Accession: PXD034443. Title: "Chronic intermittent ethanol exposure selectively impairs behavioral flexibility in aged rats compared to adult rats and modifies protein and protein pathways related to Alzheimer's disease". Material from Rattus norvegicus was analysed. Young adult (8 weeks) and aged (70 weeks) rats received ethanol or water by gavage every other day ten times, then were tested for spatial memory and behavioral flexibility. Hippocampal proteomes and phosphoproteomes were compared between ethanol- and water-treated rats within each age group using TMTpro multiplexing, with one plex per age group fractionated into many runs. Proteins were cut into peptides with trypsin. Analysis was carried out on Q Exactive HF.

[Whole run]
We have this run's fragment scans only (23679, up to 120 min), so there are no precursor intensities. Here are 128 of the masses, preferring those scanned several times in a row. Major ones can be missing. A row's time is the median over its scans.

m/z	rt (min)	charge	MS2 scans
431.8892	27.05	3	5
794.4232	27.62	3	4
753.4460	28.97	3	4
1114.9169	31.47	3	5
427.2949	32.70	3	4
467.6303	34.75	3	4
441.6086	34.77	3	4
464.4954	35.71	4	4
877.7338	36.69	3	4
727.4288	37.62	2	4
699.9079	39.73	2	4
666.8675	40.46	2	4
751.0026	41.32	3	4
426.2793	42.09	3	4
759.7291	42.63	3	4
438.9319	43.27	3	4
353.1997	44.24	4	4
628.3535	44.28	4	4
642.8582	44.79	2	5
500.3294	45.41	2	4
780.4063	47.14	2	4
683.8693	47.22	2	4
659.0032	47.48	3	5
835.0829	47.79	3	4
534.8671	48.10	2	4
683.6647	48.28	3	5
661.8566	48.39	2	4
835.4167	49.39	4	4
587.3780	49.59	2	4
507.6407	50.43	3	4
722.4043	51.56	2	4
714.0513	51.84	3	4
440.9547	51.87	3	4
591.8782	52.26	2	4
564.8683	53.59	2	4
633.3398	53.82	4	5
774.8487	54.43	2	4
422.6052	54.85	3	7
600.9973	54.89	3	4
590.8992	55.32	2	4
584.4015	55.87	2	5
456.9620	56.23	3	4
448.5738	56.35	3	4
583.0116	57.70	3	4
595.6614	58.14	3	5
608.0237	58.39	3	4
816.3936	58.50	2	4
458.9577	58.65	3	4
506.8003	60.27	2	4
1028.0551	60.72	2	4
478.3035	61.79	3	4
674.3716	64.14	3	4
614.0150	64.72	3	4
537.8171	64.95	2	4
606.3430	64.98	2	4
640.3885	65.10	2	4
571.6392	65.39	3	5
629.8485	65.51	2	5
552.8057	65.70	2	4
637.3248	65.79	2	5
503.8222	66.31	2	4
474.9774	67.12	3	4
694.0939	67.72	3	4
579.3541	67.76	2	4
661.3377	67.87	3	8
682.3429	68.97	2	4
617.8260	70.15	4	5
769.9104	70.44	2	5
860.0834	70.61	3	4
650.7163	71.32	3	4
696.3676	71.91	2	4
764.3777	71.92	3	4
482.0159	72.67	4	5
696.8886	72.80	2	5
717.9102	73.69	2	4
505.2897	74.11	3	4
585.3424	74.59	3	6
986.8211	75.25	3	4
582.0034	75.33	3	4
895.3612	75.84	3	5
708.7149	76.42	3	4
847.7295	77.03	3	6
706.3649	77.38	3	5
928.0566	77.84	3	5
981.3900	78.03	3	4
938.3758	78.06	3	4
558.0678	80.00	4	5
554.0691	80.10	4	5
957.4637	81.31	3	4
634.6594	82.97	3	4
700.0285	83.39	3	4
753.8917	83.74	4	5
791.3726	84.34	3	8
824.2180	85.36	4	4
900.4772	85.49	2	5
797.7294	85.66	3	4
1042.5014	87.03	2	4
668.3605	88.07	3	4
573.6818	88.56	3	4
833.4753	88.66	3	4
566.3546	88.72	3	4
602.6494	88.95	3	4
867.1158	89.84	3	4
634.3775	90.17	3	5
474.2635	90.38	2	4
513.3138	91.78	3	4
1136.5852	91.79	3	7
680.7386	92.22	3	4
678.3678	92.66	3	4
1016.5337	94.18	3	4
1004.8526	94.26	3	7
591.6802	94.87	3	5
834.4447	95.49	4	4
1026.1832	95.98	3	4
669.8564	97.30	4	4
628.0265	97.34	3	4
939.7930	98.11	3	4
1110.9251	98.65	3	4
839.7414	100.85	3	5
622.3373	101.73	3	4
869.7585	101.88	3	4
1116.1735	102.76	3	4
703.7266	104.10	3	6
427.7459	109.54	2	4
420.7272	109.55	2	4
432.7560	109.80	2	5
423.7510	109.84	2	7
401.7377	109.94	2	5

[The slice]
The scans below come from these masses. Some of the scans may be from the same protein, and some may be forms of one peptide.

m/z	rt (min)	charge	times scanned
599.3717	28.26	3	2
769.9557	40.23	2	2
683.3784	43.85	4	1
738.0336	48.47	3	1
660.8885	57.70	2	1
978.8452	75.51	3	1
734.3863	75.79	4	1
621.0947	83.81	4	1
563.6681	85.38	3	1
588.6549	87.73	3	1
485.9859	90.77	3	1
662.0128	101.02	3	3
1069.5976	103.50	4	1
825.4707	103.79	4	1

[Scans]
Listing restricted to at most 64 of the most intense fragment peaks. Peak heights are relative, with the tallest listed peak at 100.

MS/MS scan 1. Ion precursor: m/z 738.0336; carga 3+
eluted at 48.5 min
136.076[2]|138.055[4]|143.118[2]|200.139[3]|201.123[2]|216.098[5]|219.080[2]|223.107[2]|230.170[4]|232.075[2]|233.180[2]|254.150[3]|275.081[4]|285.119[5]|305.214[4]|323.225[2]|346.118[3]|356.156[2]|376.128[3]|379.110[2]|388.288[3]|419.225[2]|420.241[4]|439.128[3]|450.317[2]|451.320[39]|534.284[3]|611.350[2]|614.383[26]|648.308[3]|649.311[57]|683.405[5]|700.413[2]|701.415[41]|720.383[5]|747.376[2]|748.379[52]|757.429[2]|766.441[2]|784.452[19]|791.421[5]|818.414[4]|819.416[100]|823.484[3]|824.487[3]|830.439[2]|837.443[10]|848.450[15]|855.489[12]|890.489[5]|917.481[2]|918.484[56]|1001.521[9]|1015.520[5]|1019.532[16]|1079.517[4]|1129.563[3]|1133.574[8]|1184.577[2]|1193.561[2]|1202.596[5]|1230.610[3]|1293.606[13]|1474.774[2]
Best candidate: [TMTpro]-DNDVAVTNC[Carbamidomethyl]AM[Oxidation]SYK[TMTpro]
Certainty: firm, 99%
Fragment assignments: y1 +K[TMTpro] at 451.320 | y2 +Y at 614.383 | y3 +S at 701.415 | y4 +M[Oxidation] at 848.450 | y6 +C[Carbamidomethyl]A at 1079.517 | y7 +N at 1193.561 | b1 +[TMTpro]-D at 420.241 | b2 +N at 534.284 | b3 +D at 649.311 | b4 +V at 748.379 | b5 +A at 819.416 | b6 +V at 918.484 | b7 +T at 1019.532 | b8 +N at 1133.574 | b9 +C[Carbamidomethyl] at 1293.606 | y3-18 at 683.405 | y4-64 at 784.452 | y4-18 at 830.439 | y5-64 at 855.489 | y6-64 at 1015.520 | y7-64 at 1129.563 | y8-64 at 1230.610 | b7-18 at 1001.521 | a4 at 720.383 | a5 at 791.421 | a6 at 890.489 | internal-VT at 201.123 | internal-TN at 216.098 | internal-AM[Oxidation] at 219.080 | internal-C[Carbamidomethyl]A at 232.075 | internal-NC[Carbamidomethyl] at 275.081 | internal-NC[Carbamidomethyl]A at 346.118 | internal-TNC[Carbamidomethyl] at 376.128 | internal-C[Carbamidomethyl]AM[Oxidation] at 379.110 | immonium Y at 136.076 | cleaved tag at 305.214

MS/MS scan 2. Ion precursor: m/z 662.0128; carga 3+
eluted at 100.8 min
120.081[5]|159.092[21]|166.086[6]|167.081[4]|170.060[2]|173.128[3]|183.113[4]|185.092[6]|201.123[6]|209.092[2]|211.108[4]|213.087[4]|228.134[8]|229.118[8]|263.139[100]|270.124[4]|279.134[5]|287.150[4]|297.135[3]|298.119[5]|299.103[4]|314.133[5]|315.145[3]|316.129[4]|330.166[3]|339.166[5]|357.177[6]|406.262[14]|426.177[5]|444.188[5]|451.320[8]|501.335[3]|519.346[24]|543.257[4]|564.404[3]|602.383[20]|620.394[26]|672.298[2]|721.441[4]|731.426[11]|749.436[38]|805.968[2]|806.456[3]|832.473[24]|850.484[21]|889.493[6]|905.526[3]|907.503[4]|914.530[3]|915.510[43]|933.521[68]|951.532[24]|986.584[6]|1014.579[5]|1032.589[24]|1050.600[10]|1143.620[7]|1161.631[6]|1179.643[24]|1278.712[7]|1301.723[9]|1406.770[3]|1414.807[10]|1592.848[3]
Best candidate: [TMTpro]-TITETTVEVQWEPF
Certainty: firm, 99%
Fragment assignments: y1 +F at 166.086 | y2 +P at 263.139 | b1 +[TMTpro]-T at 406.262 | b2 +I at 519.346 | b3 +T at 620.394 | b4 +E at 749.436 | b5 +T at 850.484 | b6 +T at 951.532 | b7 +V at 1050.600 | b8 +E at 1179.643 | b9 +V at 1278.712 | b10 +Q at 1406.770 | b11 +W at 1592.848 | b2-18 at 501.335 | b3-18 at 602.383 | b4-18 at 731.426 | b5-18 at 832.473 | b6-18 at 933.521 | b7-18 at 1032.589 | b8-18 at 1161.631 | a4 at 721.441 | internal-TV-28 at 173.128 | internal-TV-18 at 183.113 | internal-TV at 201.123 | internal-VE-18 at 211.108 | internal-VQ at 228.134 | internal-VE at 229.118 | internal-QW-28 at 287.150 | internal-WE-18 at 298.119 | internal-QW at 315.145 | internal-WE at 316.129 | internal-TVE at 330.166 | internal-EVQ-18 at 339.166 | internal-EVQ at 357.177 | internal-QWE-18 at 426.177 | internal-QWE at 444.188 | internal-EVQW at 543.257 | immonium F at 120.081 | immonium W at 159.092

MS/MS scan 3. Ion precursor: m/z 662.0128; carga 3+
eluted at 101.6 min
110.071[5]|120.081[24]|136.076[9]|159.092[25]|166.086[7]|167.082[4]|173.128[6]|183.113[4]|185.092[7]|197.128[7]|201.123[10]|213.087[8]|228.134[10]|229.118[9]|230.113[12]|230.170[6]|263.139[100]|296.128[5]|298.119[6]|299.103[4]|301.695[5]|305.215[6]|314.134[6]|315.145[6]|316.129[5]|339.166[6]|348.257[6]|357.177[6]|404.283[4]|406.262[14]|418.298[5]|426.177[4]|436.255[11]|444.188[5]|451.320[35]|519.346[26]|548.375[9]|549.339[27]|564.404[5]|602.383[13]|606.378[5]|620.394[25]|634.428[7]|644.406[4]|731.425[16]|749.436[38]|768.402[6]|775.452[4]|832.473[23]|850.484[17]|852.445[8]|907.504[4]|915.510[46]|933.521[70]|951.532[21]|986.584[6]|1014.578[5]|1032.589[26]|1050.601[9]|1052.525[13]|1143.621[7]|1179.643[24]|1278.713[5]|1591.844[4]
The same precursor as scan 2. Recurring here: scan 2's b4, b5, b6, b7, b8, b9, y1 and y2.
Best candidate: [TMTpro]-TITETTVEVQWEPF
Certainty: firm, 99%
Fragment assignments: y1 +F at 166.086 | y2 +P at 263.139 | b1 +[TMTpro]-T at 406.262 | b2 +I at 519.346 | b3 +T at 620.394 | b4 +E at 749.436 | b5 +T at 850.484 | b6 +T at 951.532 | b7 +V at 1050.601 | b8 +E at 1179.643 | b9 +V at 1278.713 | b3-18 at 602.383 | b4-18 at 731.425 | b5-18 at 832.473 | b6-18 at 933.521 | b7-18 at 1032.589 | internal-TV-28 at 173.128 | internal-TV-18 at 183.113 | internal-TV at 201.123 | internal-VQ at 228.134 | internal-VE at 229.118 | internal-WE-18 at 298.119 | internal-QW at 315.145 | internal-WE at 316.129 | internal-EVQ-18 at 339.166 | internal-EVQ at 357.177 | internal-QWE-18 at 426.177 | internal-QWE at 444.188 | immonium F at 120.081 | immonium W at 159.092 | cleaved tag at 305.215

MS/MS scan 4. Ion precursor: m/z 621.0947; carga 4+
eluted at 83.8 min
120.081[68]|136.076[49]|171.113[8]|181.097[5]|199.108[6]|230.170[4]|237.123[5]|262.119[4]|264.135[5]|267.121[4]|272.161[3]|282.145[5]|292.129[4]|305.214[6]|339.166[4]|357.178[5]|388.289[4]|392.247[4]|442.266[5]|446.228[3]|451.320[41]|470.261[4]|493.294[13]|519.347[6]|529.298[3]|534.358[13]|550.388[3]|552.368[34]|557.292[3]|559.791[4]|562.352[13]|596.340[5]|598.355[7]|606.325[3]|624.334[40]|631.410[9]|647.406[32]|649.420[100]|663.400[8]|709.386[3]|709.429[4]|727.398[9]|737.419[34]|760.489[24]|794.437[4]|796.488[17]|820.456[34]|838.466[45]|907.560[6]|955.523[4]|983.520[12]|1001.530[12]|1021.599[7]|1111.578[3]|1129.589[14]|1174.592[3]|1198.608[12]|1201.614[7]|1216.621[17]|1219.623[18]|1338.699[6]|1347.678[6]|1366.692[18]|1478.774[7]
Best candidate: [TMTpro]-STMLTYQSPTTGLFPTK[TMTpro]
Certainty: firm, 99%
Fragment assignments: y1 +K[TMTpro] at 451.320 | y2 +T at 552.368 | y3 +P at 649.420 | y4 +F at 796.488 | b1 +[TMTpro]-S at 392.247 | b2 +T at 493.294 | b3 +M at 624.334 | b4 +L at 737.419 | b5 +T at 838.466 | b6 +Y at 1001.530 | b7 +Q at 1129.589 | b8 +S at 1216.621 | y2-18 at 534.358 | y3-18 at 631.410 | b3-18 at 606.325 | b5-18 at 820.456 | b6-18 at 983.520 | b7-18 at 1111.578 | b8-18 at 1198.608 | a3 at 596.340 | a4 at 709.429 | internal-GL at 171.113 | internal-PT-18 at 181.097 | internal-PT at 199.108 | internal-YQ-28 at 264.135 | internal-TGL at 272.161 | internal-YQ at 292.129 | internal-PTTG at 357.178 | internal-PTTGL at 470.261 | immonium F at 120.081 | immonium Y at 136.076 | cleaved tag at 305.214

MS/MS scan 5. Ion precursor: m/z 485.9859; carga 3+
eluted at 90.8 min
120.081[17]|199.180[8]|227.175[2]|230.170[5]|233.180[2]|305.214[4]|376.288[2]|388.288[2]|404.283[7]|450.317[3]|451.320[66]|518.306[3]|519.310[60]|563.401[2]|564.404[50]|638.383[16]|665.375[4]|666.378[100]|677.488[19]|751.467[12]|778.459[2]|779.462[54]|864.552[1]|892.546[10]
Best candidate: [TMTpro]-VDFILLK[TMTpro]
Certainty: tentative, 60%
Other possibilities: [TMTpro]-VDFIIIK[TMTpro] - tentative, 40%
The I/L forms fit the peaks equally well.
Fragment assignments, taking the likeliest candidate: y1 +K[TMTpro] at 451.320 | y2 +L at 564.404 | y3 +L at 677.488 | b1 +[TMTpro]-V at 404.283 | b2 +D at 519.310 | b3 +F at 666.378 | b4 +I at 779.462 | b5 +L at 892.546 | a1 at 376.288 | a3 at 638.383 | a4 at 751.467 | a5 at 864.552 | internal-IL-28 at 199.180 | internal-IL at 227.175 | immonium F at 120.081 | cleaved tag at 305.214

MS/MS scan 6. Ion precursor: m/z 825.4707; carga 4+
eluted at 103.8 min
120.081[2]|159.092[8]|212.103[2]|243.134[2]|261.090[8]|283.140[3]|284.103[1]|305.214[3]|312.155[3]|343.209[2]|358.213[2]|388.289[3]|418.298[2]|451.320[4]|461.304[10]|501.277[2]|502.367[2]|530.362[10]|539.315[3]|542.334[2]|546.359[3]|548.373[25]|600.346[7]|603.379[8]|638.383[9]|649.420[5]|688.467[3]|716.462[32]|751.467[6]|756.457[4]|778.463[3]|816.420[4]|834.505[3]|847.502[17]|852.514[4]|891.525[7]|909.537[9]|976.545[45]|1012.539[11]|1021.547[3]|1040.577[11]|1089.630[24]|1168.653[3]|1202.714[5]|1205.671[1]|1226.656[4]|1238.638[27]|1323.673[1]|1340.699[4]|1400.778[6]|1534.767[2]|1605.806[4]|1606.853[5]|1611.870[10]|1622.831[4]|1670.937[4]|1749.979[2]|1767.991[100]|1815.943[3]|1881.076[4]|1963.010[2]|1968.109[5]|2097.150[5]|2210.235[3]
Best candidate: [TMTpro]-LQGIMELLESIPK[TMTpro]PEPVTDVSAPAR
Certainty: firm, 99%
Fragment assignments: y3 +PAR at 343.209 | y5 +SA at 501.277 | y6 +V at 600.346 | y8 +TD at 816.420 | y10 +PV at 1012.539 | y12 +PE at 1238.638 | y13 +K[TMTpro] at 1670.937 | y14 +P at 1767.991 | y15 +I at 1881.076 | y16 +S at 1968.109 | y17 +E at 2097.150 | y18 +L at 2210.235 | b1 +[TMTpro]-L at 418.298 | b2 +Q at 546.359 | b3 +G at 603.379 | b4 +I at 716.462 | b5 +M at 847.502 | b6 +E at 976.545 | b7 +L at 1089.630 | b8 +L at 1202.714 | y14-18 at 1749.979 | b10-18 at 1400.778 | a4 at 688.467 | internal-EL at 243.134 | internal-ME at 261.090 | internal-PK[TMTpro]-28 at 502.367 | internal-PK[TMTpro] at 530.362 | internal-PK[TMTpro]PE at 756.457 | cleaved tag at 305.214

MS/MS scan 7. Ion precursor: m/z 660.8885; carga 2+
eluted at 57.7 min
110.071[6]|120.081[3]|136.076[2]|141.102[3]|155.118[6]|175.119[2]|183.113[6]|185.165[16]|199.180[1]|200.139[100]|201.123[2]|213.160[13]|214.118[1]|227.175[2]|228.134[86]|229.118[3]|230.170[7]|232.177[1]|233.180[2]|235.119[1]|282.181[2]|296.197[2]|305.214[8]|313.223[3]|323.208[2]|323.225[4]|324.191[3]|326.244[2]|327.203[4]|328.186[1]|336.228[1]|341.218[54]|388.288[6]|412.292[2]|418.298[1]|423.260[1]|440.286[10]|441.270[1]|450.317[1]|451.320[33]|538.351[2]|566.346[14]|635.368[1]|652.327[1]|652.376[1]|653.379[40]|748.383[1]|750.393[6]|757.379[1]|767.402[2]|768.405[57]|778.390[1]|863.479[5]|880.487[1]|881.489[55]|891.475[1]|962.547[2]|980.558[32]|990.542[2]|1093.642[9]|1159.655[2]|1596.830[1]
Best candidate: NIIVLDSDK[TMTpro]
Certainty: firm, 99%
Fragment assignments: y1 +K[TMTpro] at 451.320 | y2 +D at 566.346 | y3 +S at 653.379 | y4 +D at 768.405 | y5 +L at 881.489 | y6 +V at 980.558 | y7 +I at 1093.642 | b2 +NI at 228.134 | b3 +I at 341.218 | b4 +V at 440.286 | y3-18 at 635.368 | y4-18 at 750.393 | y5-18 at 863.479 | y6-18 at 962.547 | b3-18 at 323.208 | b3-17 at 324.191 | b4-17 at 423.260 | a2 at 200.139 | a3 at 313.223 | a4 at 412.292 | parent-17^2 at 652.376 | internal-IV-28 at 185.165 | internal-II-28 at 199.180 | internal-LD-28 at 201.123 | internal-IV at 213.160 | internal-II at 227.175 | internal-LD at 229.118 | internal-IIV at 326.244 | internal-VLD at 328.186 | internal-IVLD at 441.270 | cleaved tag at 305.214

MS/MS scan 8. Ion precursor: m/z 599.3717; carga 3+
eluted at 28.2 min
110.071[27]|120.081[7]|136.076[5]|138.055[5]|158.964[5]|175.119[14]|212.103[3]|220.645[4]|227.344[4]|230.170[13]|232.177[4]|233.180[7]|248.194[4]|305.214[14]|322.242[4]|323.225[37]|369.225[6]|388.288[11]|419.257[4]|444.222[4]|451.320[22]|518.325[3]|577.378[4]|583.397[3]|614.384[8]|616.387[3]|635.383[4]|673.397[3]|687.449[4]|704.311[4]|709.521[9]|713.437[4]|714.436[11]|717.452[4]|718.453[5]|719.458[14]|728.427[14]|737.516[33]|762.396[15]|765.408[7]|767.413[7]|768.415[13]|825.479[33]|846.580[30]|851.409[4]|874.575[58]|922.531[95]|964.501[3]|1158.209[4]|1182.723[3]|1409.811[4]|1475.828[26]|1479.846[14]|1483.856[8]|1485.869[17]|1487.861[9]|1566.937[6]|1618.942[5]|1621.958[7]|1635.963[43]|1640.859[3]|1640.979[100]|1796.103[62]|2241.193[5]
Best candidate: [TMTpro]-K[TMTpro]HPPNYK[TMTpro]
Certainty: firm, 99%
Fragment assignments: y1 +K[TMTpro] at 451.320 | y2 +Y at 614.384 | y3 +N at 728.427 | y4 +P at 825.479 | y5 +P at 922.531 | b1 +[TMTpro]-K[TMTpro] at 737.516 | b2 +H at 874.575 | b5 +PPN at 1182.723 | b6^2 +Y at 673.397 | a1 at 709.521 | a2 at 846.580 | parent at 1796.103 | immonium H at 110.071 | immonium Y at 136.076 | cleaved tag at 305.214

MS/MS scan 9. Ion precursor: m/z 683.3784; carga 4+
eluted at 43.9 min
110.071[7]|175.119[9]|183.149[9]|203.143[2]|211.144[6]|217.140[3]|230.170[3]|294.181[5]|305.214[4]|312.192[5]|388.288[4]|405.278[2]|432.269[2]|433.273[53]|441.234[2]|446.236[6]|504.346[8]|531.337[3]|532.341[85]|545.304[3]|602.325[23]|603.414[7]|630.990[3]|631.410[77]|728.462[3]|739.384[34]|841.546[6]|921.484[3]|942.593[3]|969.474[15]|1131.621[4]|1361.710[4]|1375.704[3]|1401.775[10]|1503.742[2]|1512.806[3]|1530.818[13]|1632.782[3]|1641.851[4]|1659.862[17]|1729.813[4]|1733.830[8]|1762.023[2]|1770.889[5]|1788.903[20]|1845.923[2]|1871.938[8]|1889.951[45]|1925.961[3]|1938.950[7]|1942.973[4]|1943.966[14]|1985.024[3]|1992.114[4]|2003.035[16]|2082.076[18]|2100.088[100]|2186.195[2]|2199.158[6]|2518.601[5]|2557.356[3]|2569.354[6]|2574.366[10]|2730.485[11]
Best candidate: [TMTpro]-QVVPLTEEEK[TMTpro]TEHGVAAER
Certainty: firm, 99%
Fragment assignments: y1 +R at 175.119 | y4 +AAE at 446.236 | y5 +V at 545.304 | y6 +G at 602.325 | y7 +H at 739.384 | y9 +TE at 969.474 | y10 +K[TMTpro] at 1401.775 | y11 +E at 1530.818 | y12 +E at 1659.862 | y13 +E at 1788.903 | y14 +T at 1889.951 | y15 +L at 2003.035 | y16 +P at 2100.088 | y17 +V at 2199.158 | b1 +[TMTpro]-Q at 433.273 | b2 +V at 532.341 | b3 +V at 631.410 | b4 +P at 728.462 | b5 +L at 841.546 | b6 +T at 942.593 | b10 at 1762.023 | b12 +TE at 1992.114 | b14 +HG at 2186.195 | y11-18 at 1512.806 | y12-18 at 1641.851 | y13-18 at 1770.889 | y14-18 at 1871.938 | y15-18 at 1985.024 | y16-18 at 2082.076 | a1 at 405.278 | a2 at 504.346 | a3 at 603.414 | parent at 2730.485 | internal-PL-28 at 183.149 | internal-PL at 211.144 | internal-PLT-18 at 294.181 | internal-PLT at 312.192 | internal-PLTE at 441.234 | immonium H at 110.071 | cleaved tag at 305.214

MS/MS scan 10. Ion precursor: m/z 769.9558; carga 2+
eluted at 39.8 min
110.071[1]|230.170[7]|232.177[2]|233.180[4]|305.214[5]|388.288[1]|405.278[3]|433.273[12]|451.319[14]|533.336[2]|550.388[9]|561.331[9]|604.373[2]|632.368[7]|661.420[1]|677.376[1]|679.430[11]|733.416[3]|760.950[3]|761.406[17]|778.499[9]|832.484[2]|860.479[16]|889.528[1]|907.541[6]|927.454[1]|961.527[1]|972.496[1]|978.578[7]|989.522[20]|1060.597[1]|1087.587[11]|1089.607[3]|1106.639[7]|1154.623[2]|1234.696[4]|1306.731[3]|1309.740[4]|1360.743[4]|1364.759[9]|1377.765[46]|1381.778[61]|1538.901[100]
Best candidate: [TMTpro]-QQAEVEVK[TMTpro]
Certainty: firm, 99%
Fragment assignments: y1 +K[TMTpro] at 451.319 | y2 +V at 550.388 | y3 +E at 679.430 | y4 +V at 778.499 | y5 +E at 907.541 | y6 +A at 978.578 | y7 +Q at 1106.639 | b1 +[TMTpro]-Q at 433.273 | b2 +Q at 561.331 | b3 +A at 632.368 | b4 +E at 761.406 | b5 +V at 860.479 | b6 +E at 989.522 | y3-18 at 661.420 | y5-18 at 889.528 | y7-17 at 1089.607 | b6-17 at 972.496 | a1 at 405.278 | a2 at 533.336 | a3 at 604.373 | a4 at 733.416 | a5 at 832.484 | a6 at 961.527 | parent-18^2 at 760.950 | parent at 1538.901 | cleaved tag at 305.214

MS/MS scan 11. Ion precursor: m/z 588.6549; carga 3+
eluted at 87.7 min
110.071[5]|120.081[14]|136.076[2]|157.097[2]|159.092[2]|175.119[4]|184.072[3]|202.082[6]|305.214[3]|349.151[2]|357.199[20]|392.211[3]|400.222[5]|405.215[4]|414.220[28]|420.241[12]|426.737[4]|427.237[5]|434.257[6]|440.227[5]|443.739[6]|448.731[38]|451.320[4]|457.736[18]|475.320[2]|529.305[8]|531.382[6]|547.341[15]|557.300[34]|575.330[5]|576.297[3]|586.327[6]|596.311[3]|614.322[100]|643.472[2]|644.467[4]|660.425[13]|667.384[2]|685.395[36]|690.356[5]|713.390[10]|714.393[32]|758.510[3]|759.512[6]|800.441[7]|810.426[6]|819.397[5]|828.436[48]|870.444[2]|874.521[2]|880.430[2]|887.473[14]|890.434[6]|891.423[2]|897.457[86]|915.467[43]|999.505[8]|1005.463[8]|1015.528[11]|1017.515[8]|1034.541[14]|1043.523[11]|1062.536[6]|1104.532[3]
Best candidate: [TMTpro]-ELIVDAEDTWIR
Certainty: good, 90%
Fragment assignments: y1 +R at 175.119 | y4 +TWI at 575.330 | y5 +D at 690.356 | y6 +E at 819.397 | y7 +A at 890.434 | y8 +D at 1005.463 | y9 +V at 1104.532 | b1 +[TMTpro]-E at 434.257 | b2 +L at 547.341 | b3 +I at 660.425 | b5 +VD at 874.521 | immonium W at 159.092 | cleaved tag at 305.214

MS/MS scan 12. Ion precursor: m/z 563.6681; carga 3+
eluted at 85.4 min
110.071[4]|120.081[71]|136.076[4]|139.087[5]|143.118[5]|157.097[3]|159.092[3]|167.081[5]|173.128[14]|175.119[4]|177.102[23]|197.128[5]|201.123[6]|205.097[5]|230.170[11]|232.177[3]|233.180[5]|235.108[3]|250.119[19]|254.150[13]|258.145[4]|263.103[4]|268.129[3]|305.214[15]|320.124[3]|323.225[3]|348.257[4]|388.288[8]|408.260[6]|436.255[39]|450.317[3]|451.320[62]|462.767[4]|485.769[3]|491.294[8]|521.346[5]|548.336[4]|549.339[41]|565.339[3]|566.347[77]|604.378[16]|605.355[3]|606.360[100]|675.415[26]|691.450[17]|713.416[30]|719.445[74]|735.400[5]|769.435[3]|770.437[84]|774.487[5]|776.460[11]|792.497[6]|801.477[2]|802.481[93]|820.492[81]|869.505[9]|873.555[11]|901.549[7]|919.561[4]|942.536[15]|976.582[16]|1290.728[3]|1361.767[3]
Best candidate: [TMTpro]-MIGLTVGFDK[TMTpro]
Certainty: firm, 99%
Fragment assignments: y1 +K[TMTpro] at 451.320 | y2 +D at 566.347 | y3 +F at 713.416 | y4 +G at 770.437 | y5 +V at 869.505 | b1 +[TMTpro]-M at 436.255 | b2 +I at 549.339 | b3 +G at 606.360 | b4 +L at 719.445 | b5 +T at 820.492 | b6 +V at 919.561 | b7 +G at 976.582 | y2-18 at 548.336 | b5-18 at 802.481 | b6-18 at 901.549 | a1 at 408.260 | a2 at 521.346 | a4 at 691.450 | a5 at 792.497 | internal-VG at 157.097 | internal-TV-28 at 173.128 | internal-GF-28 at 177.102 | internal-TV at 201.123 | internal-GF at 205.097 | internal-FD-28 at 235.108 | internal-TVG at 258.145 | internal-FD at 263.103 | internal-GFD at 320.124 | immonium F at 120.081 | cleaved tag at 305.214

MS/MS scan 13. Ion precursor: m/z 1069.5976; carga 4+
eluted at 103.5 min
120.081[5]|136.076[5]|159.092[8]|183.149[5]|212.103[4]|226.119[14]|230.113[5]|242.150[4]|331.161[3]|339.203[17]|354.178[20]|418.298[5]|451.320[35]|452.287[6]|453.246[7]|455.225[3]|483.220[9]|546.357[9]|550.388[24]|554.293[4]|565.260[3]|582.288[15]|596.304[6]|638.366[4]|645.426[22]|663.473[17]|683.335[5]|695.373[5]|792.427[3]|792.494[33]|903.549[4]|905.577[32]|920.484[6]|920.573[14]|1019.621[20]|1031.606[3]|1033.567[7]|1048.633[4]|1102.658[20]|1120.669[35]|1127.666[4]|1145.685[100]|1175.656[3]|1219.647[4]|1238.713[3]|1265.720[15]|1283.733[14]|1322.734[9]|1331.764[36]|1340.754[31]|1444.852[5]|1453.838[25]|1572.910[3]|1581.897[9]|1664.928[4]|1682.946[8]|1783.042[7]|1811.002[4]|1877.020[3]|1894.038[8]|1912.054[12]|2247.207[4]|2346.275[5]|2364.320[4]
Best candidate: [TMTpro]-LQVFLNTYGIQTQTPQQVEPIQIWPQQELVK[TMTpro]
Certainty: firm, 99%
Fragment assignments: y1 +K[TMTpro] at 451.320 | y2 +V at 550.388 | y3 +L at 663.473 | y5 +QE at 920.573 | y6 +Q at 1048.633 | y7 +P at 1145.685 | y8 +W at 1331.764 | y9 +I at 1444.852 | y10 +Q at 1572.910 | y12 +PI at 1783.042 | b1 +[TMTpro]-L at 418.298 | b2 +Q at 546.357 | b3 +V at 645.426 | b4 +F at 792.494 | b5 +L at 905.577 | b6 +N at 1019.621 | b7 +T at 1120.669 | b8 +Y at 1283.733 | b9 +G at 1340.754 | b10 +I at 1453.838 | b11 +Q at 1581.897 | b12 +T at 1682.946 | b13 +Q at 1811.002 | b14 +T at 1912.054 | y5-17 at 903.549 | y6-17 at 1031.606 | y7-18 at 1127.666 | b7-18 at 1102.658 | b8-18 at 1265.720 | b9-18 at 1322.734 | b12-18 at 1664.928 | b14-18 at 1894.038 | b17-18 at 2247.207 | b18-18 at 2346.275 | internal-QT-18 at 212.103 | internal-PQ at 226.119 | internal-QT at 230.113 | internal-IQ at 242.150 | internal-TQT at 331.161 | internal-PIQ at 339.203 | internal-PQQ at 354.178 | internal-PIQI at 452.287 | internal-PQQV at 453.246 | internal-QTPQ at 455.225 | internal-PQQE at 483.220 | internal-PQQVE at 582.288 | internal-PQQEL at 596.304 | internal-PIQIW at 638.366 | internal-PQQELV at 695.373 | immonium F at 120.081 | immonium Y at 136.076 | immonium W at 159.092

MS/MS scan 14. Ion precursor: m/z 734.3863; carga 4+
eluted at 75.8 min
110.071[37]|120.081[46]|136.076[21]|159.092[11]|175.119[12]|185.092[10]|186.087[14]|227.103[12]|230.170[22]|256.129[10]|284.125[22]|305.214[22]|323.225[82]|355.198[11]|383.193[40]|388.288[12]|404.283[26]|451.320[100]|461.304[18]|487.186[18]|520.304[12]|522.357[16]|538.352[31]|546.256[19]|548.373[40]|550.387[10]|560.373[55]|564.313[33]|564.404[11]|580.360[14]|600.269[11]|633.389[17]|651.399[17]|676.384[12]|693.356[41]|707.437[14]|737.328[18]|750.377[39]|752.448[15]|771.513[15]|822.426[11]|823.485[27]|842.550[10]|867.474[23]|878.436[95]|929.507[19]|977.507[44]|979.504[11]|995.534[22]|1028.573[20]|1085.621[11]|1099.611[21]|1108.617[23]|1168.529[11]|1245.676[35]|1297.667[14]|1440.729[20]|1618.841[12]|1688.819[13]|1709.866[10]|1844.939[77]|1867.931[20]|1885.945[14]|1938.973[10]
Best candidate: [TMTpro]-VC[Carbamidomethyl]EGQVLPEMEIHLQTDAEK[TMTpro]
Certainty: firm, 98%
Fragment assignments: y1 +K[TMTpro] at 451.320 | y2 +E at 580.360 | y3 +A at 651.399 | y5 +TD at 867.474 | y6 +Q at 995.534 | y7 +L at 1108.617 | y8 +H at 1245.676 | y11 +MEI at 1618.841 | y13 +PE at 1844.939 | b1 +[TMTpro]-V at 404.283 | b2 +C[Carbamidomethyl] at 564.313 | b3 +E at 693.356 | b4 +G at 750.377 | b5 +Q at 878.436 | b6 +V at 977.507 | y3-18 at 633.389 | internal-GQ at 186.087 | internal-PE at 227.103 | internal-PEME at 487.186 | internal-PEMEI at 600.269 | internal-PEMEIH at 737.328 | immonium H at 110.071 | cleaved tag at 305.214

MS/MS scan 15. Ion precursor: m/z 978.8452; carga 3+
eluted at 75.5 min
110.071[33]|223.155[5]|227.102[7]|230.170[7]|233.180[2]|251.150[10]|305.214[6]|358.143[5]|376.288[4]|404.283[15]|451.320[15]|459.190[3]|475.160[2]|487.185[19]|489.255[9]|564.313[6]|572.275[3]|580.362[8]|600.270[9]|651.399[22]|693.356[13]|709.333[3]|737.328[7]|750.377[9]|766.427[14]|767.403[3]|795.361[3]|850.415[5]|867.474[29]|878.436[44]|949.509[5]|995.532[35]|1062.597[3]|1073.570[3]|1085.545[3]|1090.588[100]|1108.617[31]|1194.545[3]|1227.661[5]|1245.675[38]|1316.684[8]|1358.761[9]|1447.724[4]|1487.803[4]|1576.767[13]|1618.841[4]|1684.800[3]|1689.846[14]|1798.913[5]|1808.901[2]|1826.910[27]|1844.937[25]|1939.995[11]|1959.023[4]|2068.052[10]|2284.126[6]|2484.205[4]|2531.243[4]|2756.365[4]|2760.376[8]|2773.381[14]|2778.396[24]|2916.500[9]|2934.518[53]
The same neutral mass as scan 14, in a different charge state and at about the same time. Recurring here: that scan's y2, y3, y5, y6, y7, y8, y11 and y13.
Best candidate: [TMTpro]-VC[Carbamidomethyl]EGQVLPEMEIHLQTDAEK[TMTpro]
Certainty: firm, 99%
Fragment assignments: y1 +K[TMTpro] at 451.320 | y2 +E at 580.362 | y3 +A at 651.399 | y4 +D at 766.427 | y5 +T at 867.474 | y6 +Q at 995.532 | y7 +L at 1108.617 | y8 +H at 1245.675 | y9 +I at 1358.761 | y10 +E at 1487.803 | y11 +M at 1618.841 | y13 +PE at 1844.937 | y19 at 2531.243 | b1 +[TMTpro]-V at 404.283 | b2 +C[Carbamidomethyl] at 564.313 | b3 +E at 693.356 | b4 +G at 750.377 | b5 +Q at 878.436 | b7 +VL at 1090.588 | b9 +PE at 1316.684 | b10 +M at 1447.724 | b11 +E at 1576.767 | b12 +I at 1689.846 | b13 +H at 1826.910 | b14 +L at 1939.995 | b15 +Q at 2068.052 | b17 +TD at 2284.126 | b19 +AE at 2484.205 | y8-18 at 1227.661 | b7-17 at 1073.570 | b13-18 at 1808.901 | a1 at 376.288 | a7 at 1062.597 | a13 at 1798.913 | parent at 2934.518 | internal-IH-28 at 223.155 | internal-PE at 227.102 | internal-IH at 251.150 | internal-PEM at 358.143 | internal-C[Carbamidomethyl]EGQ at 475.160 | internal-PEME at 487.185 | internal-PEMEI at 600.270 | internal-PEMEIH at 737.328 | immonium H at 110.071 | cleaved tag at 305.214

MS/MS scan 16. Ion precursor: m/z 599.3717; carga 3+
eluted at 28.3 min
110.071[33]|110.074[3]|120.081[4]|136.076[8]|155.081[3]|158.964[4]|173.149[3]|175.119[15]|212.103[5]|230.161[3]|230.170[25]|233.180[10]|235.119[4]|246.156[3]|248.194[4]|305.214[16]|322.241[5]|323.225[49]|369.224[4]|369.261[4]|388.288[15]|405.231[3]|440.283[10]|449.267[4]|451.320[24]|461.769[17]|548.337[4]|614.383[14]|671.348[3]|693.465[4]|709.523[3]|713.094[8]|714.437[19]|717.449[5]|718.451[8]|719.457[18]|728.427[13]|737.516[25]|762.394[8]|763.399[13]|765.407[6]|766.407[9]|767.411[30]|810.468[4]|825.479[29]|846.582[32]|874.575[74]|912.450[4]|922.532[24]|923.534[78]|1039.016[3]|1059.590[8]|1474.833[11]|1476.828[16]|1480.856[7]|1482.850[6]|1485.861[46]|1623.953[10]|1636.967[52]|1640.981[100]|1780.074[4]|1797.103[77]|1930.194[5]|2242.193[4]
Same precursor as scan 8 and at about the same time. The peaks in common include scan 8's b1, b2, y1, y2, y3, y4 and y5.
Best candidate: [TMTpro]-K[TMTpro]HPPNYK[TMTpro]
Certainty: firm, 99%
Fragment assignments: y1 +K[TMTpro] at 451.320 | y2 +Y at 614.383 | y3 +N at 728.427 | y4 +P at 825.479 | y5 +P at 922.532 | y5^2 at 461.769 | y6 +H at 1059.590 | b1 +[TMTpro]-K[TMTpro] at 737.516 | b1^2 at 369.261 | b2 +H at 874.575 | a1 at 709.523 | a2 at 846.582 | immonium H at 110.071 | immonium Y at 136.076 | cleaved tag at 305.214

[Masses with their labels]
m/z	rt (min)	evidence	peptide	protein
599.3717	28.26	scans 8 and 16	[TMTpro]-K[TMTpro]HPPNYK[TMTpro]	Vps13a
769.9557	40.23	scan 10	[TMTpro]-QQAEVEVK[TMTpro]	Vps13a
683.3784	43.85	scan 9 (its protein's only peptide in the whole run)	[TMTpro]-QVVPLTEEEK[TMTpro]TEHGVAAER	Acot11 (rests on one peptide)
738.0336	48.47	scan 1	[TMTpro]-DNDVAVTNC[Carbamidomethyl]AM[Oxidation]SYK[TMTpro]	Tnr
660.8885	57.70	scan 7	NIIVLDSDK[TMTpro]	Vps13a
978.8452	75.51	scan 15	[TMTpro]-VC[Carbamidomethyl]EGQVLPEMEIHLQTDAEK[TMTpro]	Trap1
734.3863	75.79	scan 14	[TMTpro]-VC[Carbamidomethyl]EGQVLPEMEIHLQTDAEK[TMTpro]	Trap1
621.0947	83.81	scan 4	[TMTpro]-STMLTYQSPTTGLFPTK[TMTpro]	Phkb
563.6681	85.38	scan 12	[TMTpro]-MIGLTVGFDK[TMTpro]	Vps13a
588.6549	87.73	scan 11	[TMTpro]-ELIVDAEDTWIR	Tnr
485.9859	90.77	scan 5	[TMTpro]-VDFILLK[TMTpro] (I or L uncertain)	Tnr (or a close relative)
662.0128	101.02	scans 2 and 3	[TMTpro]-TITETTVEVQWEPF	Tnr
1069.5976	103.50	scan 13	[TMTpro]-LQVFLNTYGIQTQTPQQVEPIQIWPQQELVK[TMTpro]	Phkb
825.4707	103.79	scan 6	[TMTpro]-LQGIMELLESIPK[TMTpro]PEPVTDVSAPAR	Vps13a

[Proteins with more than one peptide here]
- Scans 1, 2, 3, 5 and 11: 4 peptides of Tenascin-R (Tnr, Q05546). These scans cover residues 424-437, 530-536, 1082-1093 and 1280-1293 of its 1356 residues. 1 of the peptides could also come from a close relative.
- Scans 4 and 13: 2 peptides of Phosphorylase b kinase regulatory subunit (Phkb, Q5RKH5). These scans cover residues 58-74 and 506-536 of its 1100 residues.
- Scans 6, 7, 8, 10, 12 and 16: 5 peptides of Vacuolar protein sorting 13 homolog A (Vps13a, A0A8I5ZVN0). These scans cover residues 403-410, 780-804, 1095-1103, 1466-1475 and 2228-2234 of its 3456 residues.